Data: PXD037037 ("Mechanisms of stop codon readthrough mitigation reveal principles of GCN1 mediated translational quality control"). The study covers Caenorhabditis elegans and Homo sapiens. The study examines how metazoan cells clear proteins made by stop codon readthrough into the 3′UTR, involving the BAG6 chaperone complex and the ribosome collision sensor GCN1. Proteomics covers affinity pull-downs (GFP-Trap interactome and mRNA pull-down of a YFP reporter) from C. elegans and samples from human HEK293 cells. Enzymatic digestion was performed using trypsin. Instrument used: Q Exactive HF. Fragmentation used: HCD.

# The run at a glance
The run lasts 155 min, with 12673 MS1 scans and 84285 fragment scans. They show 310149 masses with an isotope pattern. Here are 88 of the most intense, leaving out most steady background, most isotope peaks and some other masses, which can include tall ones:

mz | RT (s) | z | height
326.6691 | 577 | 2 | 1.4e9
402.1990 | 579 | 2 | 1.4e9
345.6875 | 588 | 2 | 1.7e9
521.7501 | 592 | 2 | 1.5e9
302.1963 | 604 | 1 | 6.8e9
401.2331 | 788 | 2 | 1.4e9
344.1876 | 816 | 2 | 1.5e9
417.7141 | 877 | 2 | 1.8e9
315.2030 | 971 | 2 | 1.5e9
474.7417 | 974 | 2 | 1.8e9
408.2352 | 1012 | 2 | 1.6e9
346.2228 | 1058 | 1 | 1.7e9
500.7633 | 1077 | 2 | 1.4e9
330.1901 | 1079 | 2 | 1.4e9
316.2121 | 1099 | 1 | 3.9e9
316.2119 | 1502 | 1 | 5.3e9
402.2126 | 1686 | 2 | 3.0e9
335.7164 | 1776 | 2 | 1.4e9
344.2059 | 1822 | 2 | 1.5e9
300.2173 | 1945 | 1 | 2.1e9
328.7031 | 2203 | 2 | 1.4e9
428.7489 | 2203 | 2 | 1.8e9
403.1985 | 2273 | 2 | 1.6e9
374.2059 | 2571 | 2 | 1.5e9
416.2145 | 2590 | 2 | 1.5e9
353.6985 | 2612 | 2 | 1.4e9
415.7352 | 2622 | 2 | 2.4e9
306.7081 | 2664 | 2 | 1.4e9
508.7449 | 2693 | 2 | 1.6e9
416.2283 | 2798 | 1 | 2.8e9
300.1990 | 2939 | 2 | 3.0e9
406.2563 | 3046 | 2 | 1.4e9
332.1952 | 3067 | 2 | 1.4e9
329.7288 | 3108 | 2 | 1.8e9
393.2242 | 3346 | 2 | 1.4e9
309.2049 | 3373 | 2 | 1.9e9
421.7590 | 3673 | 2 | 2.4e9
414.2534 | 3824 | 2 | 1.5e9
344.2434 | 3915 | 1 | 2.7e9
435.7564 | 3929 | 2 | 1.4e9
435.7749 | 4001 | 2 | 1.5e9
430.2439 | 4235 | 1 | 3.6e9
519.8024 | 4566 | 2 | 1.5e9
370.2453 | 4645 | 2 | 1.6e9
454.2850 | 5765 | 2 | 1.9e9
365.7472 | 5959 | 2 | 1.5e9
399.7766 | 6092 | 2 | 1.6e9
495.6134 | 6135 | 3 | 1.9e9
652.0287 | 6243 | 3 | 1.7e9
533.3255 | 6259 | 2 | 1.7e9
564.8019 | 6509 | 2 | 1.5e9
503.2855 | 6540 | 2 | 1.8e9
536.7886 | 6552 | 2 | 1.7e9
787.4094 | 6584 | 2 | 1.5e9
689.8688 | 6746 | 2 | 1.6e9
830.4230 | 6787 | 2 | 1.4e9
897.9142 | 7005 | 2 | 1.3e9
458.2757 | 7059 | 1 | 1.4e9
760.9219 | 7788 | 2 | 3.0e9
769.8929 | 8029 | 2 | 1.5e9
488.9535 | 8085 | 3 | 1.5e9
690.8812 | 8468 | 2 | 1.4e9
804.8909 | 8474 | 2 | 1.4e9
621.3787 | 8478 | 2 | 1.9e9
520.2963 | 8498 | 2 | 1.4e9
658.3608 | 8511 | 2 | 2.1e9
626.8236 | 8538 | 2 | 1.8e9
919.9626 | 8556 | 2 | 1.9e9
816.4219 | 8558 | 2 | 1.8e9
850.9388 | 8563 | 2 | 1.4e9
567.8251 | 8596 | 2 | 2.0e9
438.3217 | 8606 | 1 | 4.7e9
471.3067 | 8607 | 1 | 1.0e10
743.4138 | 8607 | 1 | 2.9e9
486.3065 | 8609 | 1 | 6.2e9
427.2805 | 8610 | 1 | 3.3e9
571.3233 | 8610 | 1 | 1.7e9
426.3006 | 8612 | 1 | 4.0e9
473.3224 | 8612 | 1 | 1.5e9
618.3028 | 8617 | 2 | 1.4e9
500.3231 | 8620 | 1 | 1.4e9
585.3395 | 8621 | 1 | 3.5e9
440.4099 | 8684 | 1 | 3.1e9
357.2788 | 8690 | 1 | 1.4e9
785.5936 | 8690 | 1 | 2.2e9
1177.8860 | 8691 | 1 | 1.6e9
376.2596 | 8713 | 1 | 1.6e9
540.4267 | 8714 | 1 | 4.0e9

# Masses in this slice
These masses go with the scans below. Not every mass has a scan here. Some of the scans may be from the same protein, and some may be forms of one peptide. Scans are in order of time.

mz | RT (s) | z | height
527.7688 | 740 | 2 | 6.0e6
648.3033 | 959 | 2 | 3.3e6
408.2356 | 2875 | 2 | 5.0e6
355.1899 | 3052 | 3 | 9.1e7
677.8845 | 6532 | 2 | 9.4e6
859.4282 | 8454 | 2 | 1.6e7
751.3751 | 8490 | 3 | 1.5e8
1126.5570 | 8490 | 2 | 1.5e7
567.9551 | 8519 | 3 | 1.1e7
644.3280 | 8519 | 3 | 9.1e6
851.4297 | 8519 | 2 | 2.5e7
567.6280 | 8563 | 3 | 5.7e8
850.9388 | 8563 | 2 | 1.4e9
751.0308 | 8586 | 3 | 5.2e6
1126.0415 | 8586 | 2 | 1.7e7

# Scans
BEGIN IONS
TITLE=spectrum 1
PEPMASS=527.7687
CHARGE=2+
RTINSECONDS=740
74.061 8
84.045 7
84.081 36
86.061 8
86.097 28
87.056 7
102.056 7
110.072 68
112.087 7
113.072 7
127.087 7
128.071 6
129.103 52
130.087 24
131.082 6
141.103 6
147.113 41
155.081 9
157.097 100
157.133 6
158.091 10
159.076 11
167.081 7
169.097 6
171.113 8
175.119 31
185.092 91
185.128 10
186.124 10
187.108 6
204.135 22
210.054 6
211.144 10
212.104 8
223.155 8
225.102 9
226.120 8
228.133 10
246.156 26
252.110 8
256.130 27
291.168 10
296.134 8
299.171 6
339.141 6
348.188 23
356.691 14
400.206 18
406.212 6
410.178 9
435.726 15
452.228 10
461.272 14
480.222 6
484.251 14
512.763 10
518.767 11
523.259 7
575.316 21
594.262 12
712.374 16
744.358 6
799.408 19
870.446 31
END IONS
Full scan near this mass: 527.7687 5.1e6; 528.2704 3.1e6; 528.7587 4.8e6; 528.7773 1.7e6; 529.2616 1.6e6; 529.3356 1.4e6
Labelled peaks: 147.113 y1 +K, 204.135 y2 +G, 291.168 y3 +S, 348.188 y4 +G, 461.272 y5 +I, 575.316 y6 +N, 712.374 y7 +H, 356.691 y7^2, 799.408 y8 +S, 400.206 y8^2, 870.446 y9 +A, 435.726 y9^2, 185.092 b2 +(+26.02)-SA, 256.130 b3 +A, 480.222 b5 +SH, 594.262 b6 +N, 129.103 y1-18, 130.087 y1-17, 186.124 y2-18, 187.108 y2-17, 167.081 b2-18, 86.061 a1, 157.097 a2, 228.133 a3, 452.228 a5, 518.767 prec-18^2, 131.082 AS-28 internal, 159.076 AS internal, 171.113 IG internal, 252.110 HN internal, 296.134 ASH internal, 339.141 SHN internal, 410.178 ASHN internal, 84.081 imm. K-17, 86.097 imm. L/I, 87.056 imm. N, 110.072 imm. H
Top hit: (+26.02)-SAASHNIGSGK 85%
From: Probable voltage-dependent anion-selective channel (vdac-1, Q21752)

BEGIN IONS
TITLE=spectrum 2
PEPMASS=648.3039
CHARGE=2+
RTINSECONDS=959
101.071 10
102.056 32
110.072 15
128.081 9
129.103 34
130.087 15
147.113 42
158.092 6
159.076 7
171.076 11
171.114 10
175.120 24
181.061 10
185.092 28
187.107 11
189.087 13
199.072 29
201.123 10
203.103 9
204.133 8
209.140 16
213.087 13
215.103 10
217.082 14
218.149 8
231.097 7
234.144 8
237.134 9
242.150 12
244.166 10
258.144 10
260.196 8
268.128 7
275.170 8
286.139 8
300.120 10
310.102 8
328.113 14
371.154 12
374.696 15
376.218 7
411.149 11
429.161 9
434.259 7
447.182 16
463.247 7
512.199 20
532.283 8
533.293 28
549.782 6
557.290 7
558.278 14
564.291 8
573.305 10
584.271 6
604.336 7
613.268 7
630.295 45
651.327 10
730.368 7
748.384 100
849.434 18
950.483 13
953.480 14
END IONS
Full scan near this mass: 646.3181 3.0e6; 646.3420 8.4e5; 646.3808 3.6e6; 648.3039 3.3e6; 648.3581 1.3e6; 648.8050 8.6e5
Labelled peaks: 147.113 y1 +K, 218.149 y2 +A, 275.170 y3 +G, 376.218 y4 +T, 463.247 y5 +S, 564.291 y6 +T, 651.327 y7 +S, 748.384 y8 +P, 374.696 y8^2, 849.434 y9 +T, 950.483 y10 +T, 217.082 b2 +ES, 129.103 y1-18, 130.087 y1-17, 201.123 y2-17, 258.144 y3-17, 730.368 y8-18, 199.072 b2-18, 328.113 b3-18, 429.161 b4-18, 102.056 a1, 189.087 a2, 159.076 TG internal, 185.092 PS internal, 203.103 TT internal, 213.087 ET-18 internal, 231.097 ET internal, 268.128 TPS-18 internal, 286.139 TPS internal
Top hit: ESETTPSTSTGAK 99%
From: Sulfhydryl oxidase (CELE_F56C11.3, O44975)

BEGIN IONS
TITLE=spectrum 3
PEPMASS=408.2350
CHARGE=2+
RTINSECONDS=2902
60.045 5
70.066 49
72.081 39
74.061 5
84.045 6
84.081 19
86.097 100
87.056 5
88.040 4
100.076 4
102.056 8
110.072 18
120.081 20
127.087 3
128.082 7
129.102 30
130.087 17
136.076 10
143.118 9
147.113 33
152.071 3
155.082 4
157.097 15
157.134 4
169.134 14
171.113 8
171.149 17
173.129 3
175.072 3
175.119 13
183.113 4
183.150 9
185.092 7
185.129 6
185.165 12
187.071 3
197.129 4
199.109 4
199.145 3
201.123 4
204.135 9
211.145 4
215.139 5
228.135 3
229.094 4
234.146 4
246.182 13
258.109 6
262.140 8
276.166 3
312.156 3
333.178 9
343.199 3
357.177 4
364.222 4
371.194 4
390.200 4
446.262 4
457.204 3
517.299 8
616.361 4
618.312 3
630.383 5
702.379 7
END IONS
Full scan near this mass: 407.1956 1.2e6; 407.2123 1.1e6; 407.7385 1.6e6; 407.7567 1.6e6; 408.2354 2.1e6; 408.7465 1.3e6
Labelled peaks: 147.113 y1 +K, 262.140 y2 +D, 333.178 y3 +A, 446.262 y4 +I, 517.299 y5 +A, 630.383 y6 +L, 364.222 y7^2 +P, 185.092 b2 +SP, 129.102 y1-18, 130.087 y1-17, 60.045 a1, 157.097 a2, 157.134 LA-28 internal, 183.150 PL-28 internal, 185.129 LA internal, 187.071 AD internal, 211.145 PL internal, 371.194 AIAD internal, 70.066 imm. P, 84.081 imm. K-17, 86.097 imm. L/I, 88.040 imm. D
Top hit: SPLAIADK selected as M+1 90%
From: ATP-dependent RNA helicase SUV3 homolog, mitochondrial (C08F8.2, Q17828)

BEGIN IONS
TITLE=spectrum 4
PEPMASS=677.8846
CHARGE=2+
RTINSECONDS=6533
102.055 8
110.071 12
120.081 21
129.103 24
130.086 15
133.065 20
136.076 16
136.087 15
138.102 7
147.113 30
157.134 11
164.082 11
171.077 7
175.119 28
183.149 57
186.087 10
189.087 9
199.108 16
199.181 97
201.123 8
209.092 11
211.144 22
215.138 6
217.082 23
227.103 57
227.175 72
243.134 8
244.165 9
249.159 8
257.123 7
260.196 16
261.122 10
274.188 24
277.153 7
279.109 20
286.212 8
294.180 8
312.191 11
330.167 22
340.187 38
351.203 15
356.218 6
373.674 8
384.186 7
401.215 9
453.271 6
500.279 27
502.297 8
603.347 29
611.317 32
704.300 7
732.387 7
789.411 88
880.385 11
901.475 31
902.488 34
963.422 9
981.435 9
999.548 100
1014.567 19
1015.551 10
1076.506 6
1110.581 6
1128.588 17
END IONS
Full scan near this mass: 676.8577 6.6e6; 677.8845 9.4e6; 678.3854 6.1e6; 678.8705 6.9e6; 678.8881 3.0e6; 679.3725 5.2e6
Labelled peaks: 175.119 y1 +R, 274.188 y2 +V, 502.297 y4 +VE, 603.347 y5 +T, 732.387 y6 +E, 789.411 y7 +G, 902.488 y8 +I, 999.548 y9 +P, 500.279 y9^2, 1128.588 y10 +E, 227.175 b2 +LL, 356.218 b3 +E, 453.271 b4 +P, 1110.581 y10-18, 199.181 a2, 183.149 PI-28 internal, 199.108 EP-28 internal, 201.123 TV internal, 209.092 EP-18 internal, 211.144 PI internal, 215.138 LE-28 internal, 227.103 EP internal, 243.134 LE internal, 330.167 ETV internal, 340.187 LEP internal, 102.055 imm. E
Top hit: LLEPIGETVEVR 99%
From: ATP-dependent RNA helicase SUV3 homolog, mitochondrial (C08F8.2, Q17828)

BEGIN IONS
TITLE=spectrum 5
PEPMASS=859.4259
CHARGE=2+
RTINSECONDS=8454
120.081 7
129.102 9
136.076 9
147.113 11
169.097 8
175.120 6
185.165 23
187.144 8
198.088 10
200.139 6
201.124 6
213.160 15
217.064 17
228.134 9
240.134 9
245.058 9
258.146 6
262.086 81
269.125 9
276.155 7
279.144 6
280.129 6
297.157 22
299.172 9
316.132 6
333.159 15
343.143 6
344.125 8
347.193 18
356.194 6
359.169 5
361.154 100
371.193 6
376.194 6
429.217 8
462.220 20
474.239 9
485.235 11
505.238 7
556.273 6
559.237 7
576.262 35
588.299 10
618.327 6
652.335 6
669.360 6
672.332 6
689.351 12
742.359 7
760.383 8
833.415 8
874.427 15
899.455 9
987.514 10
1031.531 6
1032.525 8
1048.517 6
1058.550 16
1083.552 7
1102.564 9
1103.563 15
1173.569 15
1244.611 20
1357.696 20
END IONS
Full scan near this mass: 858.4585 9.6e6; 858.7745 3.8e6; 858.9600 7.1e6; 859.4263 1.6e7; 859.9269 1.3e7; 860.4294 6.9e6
Labelled peaks: 147.113 y1 +K, 276.155 y2 +E, 347.193 y3 +A, 462.220 y4 +N(+0.98), 576.262 y5 +N, 689.351 y6 +I, 760.383 y7 +A, 874.427 y8 +N, 987.514 y9 +L, 1058.550 y10 +A, 1173.569 y11 +D, 1244.611 y12 +A, 1357.696 y13 +L, 262.086 b2 +M(+15.99)N, 361.154 b3 +V, 474.239 b4 +L, 129.102 y1-18, 258.146 y2-18, 559.237 y5-17, 198.088 b2-64, 245.058 b2-17, 297.157 b3-64, 343.143 b3-18, 344.125 b3-17, 333.159 a3, 185.165 VL-28 internal, 200.139 LN-28 internal, 213.160 VL internal, 228.134 LN internal, 299.172 ALN internal, 371.193 LADA internal
Top hit: M(+15.99)NVLADALNAINN(+0.98)AEK 98%
From: Ribosomal Protein, Small subunit (rps-15a, O17218)

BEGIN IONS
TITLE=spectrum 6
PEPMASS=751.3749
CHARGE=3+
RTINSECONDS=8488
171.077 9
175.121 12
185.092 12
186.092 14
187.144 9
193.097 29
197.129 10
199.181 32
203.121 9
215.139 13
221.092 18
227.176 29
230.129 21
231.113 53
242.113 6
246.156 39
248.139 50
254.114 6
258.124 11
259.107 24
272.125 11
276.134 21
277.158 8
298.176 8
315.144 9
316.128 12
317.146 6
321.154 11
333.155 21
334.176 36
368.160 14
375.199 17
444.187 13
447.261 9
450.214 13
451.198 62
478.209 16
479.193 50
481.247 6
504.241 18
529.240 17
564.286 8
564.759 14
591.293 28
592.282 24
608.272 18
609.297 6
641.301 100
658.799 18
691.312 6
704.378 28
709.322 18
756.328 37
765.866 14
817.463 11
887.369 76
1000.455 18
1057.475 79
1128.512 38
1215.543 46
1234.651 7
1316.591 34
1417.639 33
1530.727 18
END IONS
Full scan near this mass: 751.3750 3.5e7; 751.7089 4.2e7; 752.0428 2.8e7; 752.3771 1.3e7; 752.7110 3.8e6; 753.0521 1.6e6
Labelled peaks: 175.121 y1 +R, 246.156 y2 +A, 375.199 y3 +E, 504.241 y4 +E, 641.301 y5 +H, 321.154 y5^2, 756.328 y6 +D, 887.369 y7 +M, 444.187 y7^2, 1000.455 y8 +I, 1057.475 y9 +G, 529.240 y9^2, 1128.512 y10 +A, 564.759 y10^2, 1215.543 y11 +S, 608.272 y11^2, 1316.591 y12 +T, 658.799 y12^2, 1417.639 y13 +T, 709.322 y13^2, 1530.727 y14 +L, 765.866 y14^2, 276.134 b2 +QF, 333.155 b3 +G, 258.124 b2-18, 259.107 b2-17, 315.144 b3-18, 316.128 b3-17, 478.209 b4-18, 479.193 b4-17, 591.293 b5-18, 592.282 b5-17, 704.378 b6-18, 817.463 b7-18, 1234.651 b12-18, 248.139 a2, 187.144 LT-28 internal, 193.097 GY-28 internal, 197.129 LT-18 internal, 199.181 LI-28 internal, 215.139 LT internal, 221.092 GY internal, 227.176 LI internal, 317.146 TSAG internal, 334.176 GYL internal, 368.160 FGY internal, 447.261 GYLI internal, 481.247 FGYL internal
Top hit: QFGYLILTTSAGIMDHEEAR 99%
From: Ribosomal Protein, Small subunit (rps-15a, O17218)

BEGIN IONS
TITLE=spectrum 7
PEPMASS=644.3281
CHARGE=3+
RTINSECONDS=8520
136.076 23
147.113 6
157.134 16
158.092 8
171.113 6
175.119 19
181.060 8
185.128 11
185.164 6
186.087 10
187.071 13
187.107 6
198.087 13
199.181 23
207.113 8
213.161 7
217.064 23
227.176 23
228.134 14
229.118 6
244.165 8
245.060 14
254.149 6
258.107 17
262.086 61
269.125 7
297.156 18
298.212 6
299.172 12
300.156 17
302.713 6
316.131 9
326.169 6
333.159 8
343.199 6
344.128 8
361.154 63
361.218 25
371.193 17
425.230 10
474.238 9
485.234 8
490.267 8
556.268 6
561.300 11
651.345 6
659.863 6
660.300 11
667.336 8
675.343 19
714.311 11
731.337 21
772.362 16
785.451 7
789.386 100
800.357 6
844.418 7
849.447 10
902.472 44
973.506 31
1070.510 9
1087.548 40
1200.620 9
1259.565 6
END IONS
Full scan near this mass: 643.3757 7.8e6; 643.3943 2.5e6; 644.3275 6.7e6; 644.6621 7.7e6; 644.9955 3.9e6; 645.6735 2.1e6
Against scan 5, this peptide measures about 213.13 Da heavier. Shared peaks include scan 5's b2, b3 and b4. Moved by the same mass: that scan's y4 to 675.343 (y5 here), y5 to 789.386 (y6 here), y6 to 902.472 (y7 here), y7 to 973.506 (y8 here), y8 to 1087.548 (y9 here).
Labelled peaks: 175.119 y1 +R, 361.218 y2 +K(+58.01), 490.267 y3 +E, 561.300 y4 +A, 675.343 y5 +N, 789.386 y6 +N, 902.472 y7 +I, 973.506 y8 +A, 1087.548 y9 +N, 1200.620 y10 +L, 262.086 b2 +M(+15.99)N, 361.154 b3 +V, 474.238 b4 +L, 660.300 b6 +AD, 731.337 b7 +A, 844.418 b8 +L, 158.092 y1-17, 772.362 y6-17, 1070.510 y9-17, 198.087 b2-64, 245.060 b2-17, 297.156 b3-64, 344.128 b3-17, 667.336 b7-64, 714.311 b7-17, 333.159 a3, 157.134 LA-28 internal, 185.128 LA internal, 185.164 VL-28 internal, 186.087 NA internal, 187.071 AD internal, 213.161 VL internal, 228.134 LN internal, 258.107 ADA internal, 299.172 ALN internal, 300.156 LAD internal, 371.193 LADA internal
Top hit: M(+15.99)NVLADALNAINNAEK(+58.01)R 75%
From: Ribosomal Protein, Small subunit (rps-15a, O17218), if the peptide is right

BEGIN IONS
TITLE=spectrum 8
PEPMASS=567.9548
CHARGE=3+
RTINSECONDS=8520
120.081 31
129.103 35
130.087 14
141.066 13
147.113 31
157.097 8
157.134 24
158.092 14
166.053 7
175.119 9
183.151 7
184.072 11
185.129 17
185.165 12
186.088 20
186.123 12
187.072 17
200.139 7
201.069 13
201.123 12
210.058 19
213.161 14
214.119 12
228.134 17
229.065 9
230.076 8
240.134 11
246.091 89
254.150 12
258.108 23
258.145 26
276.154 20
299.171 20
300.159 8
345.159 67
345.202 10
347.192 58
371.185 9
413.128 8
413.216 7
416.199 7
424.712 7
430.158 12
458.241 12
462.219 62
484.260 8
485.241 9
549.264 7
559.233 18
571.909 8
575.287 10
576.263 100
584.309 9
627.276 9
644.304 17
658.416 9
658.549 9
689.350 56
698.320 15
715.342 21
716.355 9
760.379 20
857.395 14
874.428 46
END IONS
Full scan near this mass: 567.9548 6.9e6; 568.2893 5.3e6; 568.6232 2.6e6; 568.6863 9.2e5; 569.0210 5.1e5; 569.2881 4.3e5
Relative to scan 5, this peptide measures about 15.99 Da lighter. Shared peaks include that scan's y1, y2, y3, y4, y5, y6, y7 and y8. Shifted by that mass: that scan's b2 to 246.091, b3 to 345.159, b4 to 458.241.
Labelled peaks: 147.113 y1 +K, 276.154 y2 +E, 347.192 y3 +A, 462.219 y4 +N(+0.98), 576.263 y5 +N, 689.350 y6 +I, 760.379 y7 +A, 874.428 y8 +N, 246.091 b2 +MN, 345.159 b3 +V, 458.241 b4 +L, 644.304 b6 +AD, 715.342 b7 +A, 129.103 y1-18, 130.087 y1-17, 258.145 y2-18, 559.233 y5-17, 857.395 y8-17, 229.065 b2-17, 627.276 b6-17, 698.320 b7-17, 157.134 LA-28 internal, 158.092 NA-28 internal, 185.129 LA internal, 185.165 VL-28 internal, 186.088 NA internal, 186.123 NV-28 internal, 187.072 AD internal, 200.139 LN-28 internal, 213.161 VL internal, 214.119 NV internal, 228.134 LN internal, 230.076 NN(+0.98) internal, 258.108 ADA internal, 299.171 ALN internal, 413.216 NAIN internal, 430.158 NN(+0.98)AE internal
Top hit: MNVLADALNAINN(+0.98)AEK 95%
From: Ribosomal Protein, Small subunit (rps-15a, O17218)

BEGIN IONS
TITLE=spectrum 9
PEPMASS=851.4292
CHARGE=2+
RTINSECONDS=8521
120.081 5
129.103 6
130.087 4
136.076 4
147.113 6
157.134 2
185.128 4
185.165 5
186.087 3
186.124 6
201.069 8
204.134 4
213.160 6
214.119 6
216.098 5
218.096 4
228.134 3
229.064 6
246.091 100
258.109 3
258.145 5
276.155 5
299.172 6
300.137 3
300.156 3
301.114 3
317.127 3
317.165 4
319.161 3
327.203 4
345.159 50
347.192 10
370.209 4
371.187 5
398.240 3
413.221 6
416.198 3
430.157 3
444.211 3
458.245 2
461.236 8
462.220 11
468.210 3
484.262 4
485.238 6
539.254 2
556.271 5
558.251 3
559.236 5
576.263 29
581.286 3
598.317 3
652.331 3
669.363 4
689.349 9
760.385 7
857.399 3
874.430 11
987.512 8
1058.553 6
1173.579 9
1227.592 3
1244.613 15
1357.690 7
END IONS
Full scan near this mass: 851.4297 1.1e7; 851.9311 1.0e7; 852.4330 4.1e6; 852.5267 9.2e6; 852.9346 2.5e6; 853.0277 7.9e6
The same neutral mass as scan 8, at another charge and at about the same time. A modification may sit on another residue here, which would move the fragments between the two sites. Shared peaks include that scan's b4, y1, y2, y3, y5, y6, y7 and y8.
Labelled peaks: 147.113 y1 +K, 276.155 y2 +E, 347.192 y3 +A, 461.236 y4 +N, 576.263 y5 +N(+0.98), 689.349 y6 +I, 760.385 y7 +A, 874.430 y8 +N, 987.512 y9 +L, 1058.553 y10 +A, 1173.579 y11 +D, 1244.613 y12 +A, 1357.690 y13 +L, 246.091 b2 +MN, 345.159 b3 +V, 458.245 b4 +L, 129.103 y1-18, 130.087 y1-17, 258.145 y2-18, 444.211 y4-17, 558.251 y5-18, 559.236 y5-17, 857.399 y8-17, 1227.592 y12-17, 229.064 b2-17, 218.096 a2, 317.165 a3, 157.134 LA-28 internal, 185.128 LA internal, 185.165 VL-28 internal, 186.087 NA internal, 186.124 NV-28 internal, 213.160 VL internal, 214.119 NV internal, 228.134 LN internal, 258.109 ADA internal, 299.172 ALN internal, 300.156 LAD internal, 301.114 N(+0.98)NA internal, 327.203 NVL internal, 370.209 ALNA internal, 398.240 NVLA internal, 430.157 N(+0.98)NAE internal
Top hit: MNVLADALNAIN(+0.98)NAEK 60% or MNVLADALNAINN(+0.98)AEK 35%
The doubt is over which residue is modified.
From: Ribosomal Protein, Small subunit (rps-15a, O17218)

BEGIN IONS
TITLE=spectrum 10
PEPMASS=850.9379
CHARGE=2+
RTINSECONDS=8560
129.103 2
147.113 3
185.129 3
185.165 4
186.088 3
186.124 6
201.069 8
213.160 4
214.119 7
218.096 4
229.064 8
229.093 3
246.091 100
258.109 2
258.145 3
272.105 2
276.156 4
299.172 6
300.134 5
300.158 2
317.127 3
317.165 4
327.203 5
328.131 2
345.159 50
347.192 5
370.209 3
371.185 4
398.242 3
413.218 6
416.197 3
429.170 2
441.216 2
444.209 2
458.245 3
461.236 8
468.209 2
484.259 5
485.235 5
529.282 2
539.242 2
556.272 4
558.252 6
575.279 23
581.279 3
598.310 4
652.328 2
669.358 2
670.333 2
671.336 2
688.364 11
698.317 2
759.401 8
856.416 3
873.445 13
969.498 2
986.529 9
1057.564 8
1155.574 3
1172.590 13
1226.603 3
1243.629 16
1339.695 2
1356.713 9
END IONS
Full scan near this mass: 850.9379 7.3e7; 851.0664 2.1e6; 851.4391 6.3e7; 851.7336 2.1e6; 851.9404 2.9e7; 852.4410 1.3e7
Compared with scan 8, this peptide measures about 0.98 Da lighter. Shared peaks include scan 8's b2, b3, b4, y1, y2 and y3. Shifted by that mass: that scan's y4 to 461.236, y5 to 575.279, y6 to 688.364, y7 to 759.401, y8 to 873.445.
Labelled peaks: 147.113 y1 +K, 276.156 y2 +E, 347.192 y3 +A, 461.236 y4 +N, 575.279 y5 +N, 688.364 y6 +I, 759.401 y7 +A, 873.445 y8 +N, 986.529 y9 +L, 1057.564 y10 +A, 1172.590 y11 +D, 1243.629 y12 +A, 1356.713 y13 +L, 246.091 b2 +MN, 345.159 b3 +V, 458.245 b4 +L, 529.282 b5 +A, 129.103 y1-18, 258.145 y2-18, 444.209 y4-17, 558.252 y5-17, 671.336 y6-17, 856.416 y8-17, 969.498 y9-17, 1155.574 y11-17, 1226.603 y12-17, 1339.695 y13-17, 229.064 b2-17, 328.131 b3-17, 441.216 b4-17, 698.317 b7-17, 218.096 a2, 317.165 a3, 185.129 LA internal, 185.165 VL-28 internal, 186.088 NA internal, 186.124 NV-28 internal, 213.160 VL internal, 214.119 NV internal, 229.093 NN internal, 258.109 ADA internal, 299.172 ALN internal, 300.158 LAD internal, 327.203 NVL internal, 370.209 ALNA internal, 398.242 NVLA internal, 429.170 NNAE internal
Top hit: MNVLADALNAINNAEK 99%
From: Ribosomal Protein, Small subunit (rps-15a, O17218)

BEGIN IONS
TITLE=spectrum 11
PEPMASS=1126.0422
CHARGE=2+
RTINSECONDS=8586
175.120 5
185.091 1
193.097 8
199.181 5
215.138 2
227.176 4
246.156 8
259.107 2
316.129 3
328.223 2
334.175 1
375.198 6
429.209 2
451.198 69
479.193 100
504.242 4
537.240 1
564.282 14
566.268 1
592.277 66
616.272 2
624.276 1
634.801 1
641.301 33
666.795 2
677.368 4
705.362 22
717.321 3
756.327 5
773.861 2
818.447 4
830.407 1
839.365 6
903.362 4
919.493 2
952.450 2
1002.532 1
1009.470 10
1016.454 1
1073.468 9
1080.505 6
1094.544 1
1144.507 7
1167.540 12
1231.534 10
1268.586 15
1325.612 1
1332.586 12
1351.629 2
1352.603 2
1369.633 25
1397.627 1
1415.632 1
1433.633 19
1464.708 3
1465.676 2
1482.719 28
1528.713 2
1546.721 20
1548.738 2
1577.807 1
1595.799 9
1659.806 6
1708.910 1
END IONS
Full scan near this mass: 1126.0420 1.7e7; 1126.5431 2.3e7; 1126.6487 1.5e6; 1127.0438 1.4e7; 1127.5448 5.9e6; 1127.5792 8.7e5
Relative to scan 6, this peptide measures about 1.03 Da lighter. Shared peaks include scan 6's y1, y2, y3, y4, y5 and y6.
Labelled peaks: 175.120 y1 +R, 246.156 y2 +A, 375.198 y3 +E, 504.242 y4 +E, 641.301 y5 +H, 756.327 y6 +D, 903.362 y7 +M(+15.99), 1016.454 y8 +I, 1073.468 y9 +G, 1144.507 y10 +A, 1231.534 y11 +S, 616.272 y11^2, 1332.586 y12 +T, 666.795 y12^2, 1433.633 y13 +T, 717.321 y13^2, 1546.721 y14 +L, 773.861 y14^2, 1659.806 y15 +I, 830.407 y15^2, 259.107 b2 +(-17.03)-QF, 316.129 b3 +G, 479.193 b4 +Y, 592.277 b5 +L, 705.362 b6 +I, 818.447 b7 +L, 919.493 b8 +T, 624.276 y5-17, 839.365 y7-64, 952.450 y8-64, 1009.470 y9-64, 1080.505 y10-64, 1167.540 y11-64, 1268.586 y12-64, 634.801 y12-64^2, 1369.633 y13-64, 1415.632 y13-18, 1482.719 y14-64, 1528.713 y14-18, 1595.799 y15-64, 1002.532 b9-18, 451.198 a4, 564.282 a5, 677.368 a6, 199.181 LI-28 internal, 215.138 LT internal, 227.176 LI internal, 328.223 ILT internal, 334.175 GYL internal
Top hit: (-17.03)-QFGYLILTTSAGIM(+15.99)DHEEAR 99%
From: Ribosomal Protein, Small subunit (rps-15a, O17218)

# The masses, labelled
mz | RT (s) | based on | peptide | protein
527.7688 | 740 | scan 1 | (+26.02)-SAASHNIGSGK | vdac-1
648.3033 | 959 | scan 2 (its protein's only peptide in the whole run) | ESETTPSTSTGAK | Sulfhydryl oxidase (O44975) (rests on one peptide)
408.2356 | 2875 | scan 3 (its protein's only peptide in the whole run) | SPLAIADK selected as M+1 | C08F8.2 (rests on one peptide)
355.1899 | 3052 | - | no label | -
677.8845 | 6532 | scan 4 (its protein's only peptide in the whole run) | LLEPIGETVEVR | C08F8.2 (rests on one peptide)
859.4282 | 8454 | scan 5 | M(+15.99)NVLADALNAINN(+0.98)AEK | rps-15a
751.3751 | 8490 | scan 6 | QFGYLILTTSAGIMDHEEAR | rps-15a
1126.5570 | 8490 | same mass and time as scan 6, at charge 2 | QFGYLILTTSAGIMDHEEAR | rps-15a
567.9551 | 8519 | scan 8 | MNVLADALNAINN(+0.98)AEK | rps-15a
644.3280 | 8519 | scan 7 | M(+15.99)NVLADALNAINNAEK(+58.01)R (uncertain) | rps-15a, if the peptide is right
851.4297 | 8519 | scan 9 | MNVLADALNAIN(+0.98)NAEK (site uncertain) | rps-15a
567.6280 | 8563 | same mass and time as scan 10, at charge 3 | MNVLADALNAINNAEK | rps-15a
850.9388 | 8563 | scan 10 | MNVLADALNAINNAEK | rps-15a
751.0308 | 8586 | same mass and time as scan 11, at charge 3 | (-17.03)-QFGYLILTTSAGIM(+15.99)DHEEAR | rps-15a
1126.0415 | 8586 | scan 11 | (-17.03)-QFGYLILTTSAGIM(+15.99)DHEEAR | rps-15a

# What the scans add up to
- Scans 3 and 4: 2 peptides of ATP-dependent RNA helicase SUV3 homolog, mitochondrial (C08F8.2, Q17828). These scans cover residues 319-330 and 336-343 of its 719 residues.
- Scans 5, 6, 8, 9, 10 and 11: 2 peptides of Ribosomal Protein, Small subunit (rps-15a, O17218). These scans cover residues 4-19 and 98-117 of its 130 residues. Scan 7 may belong here too.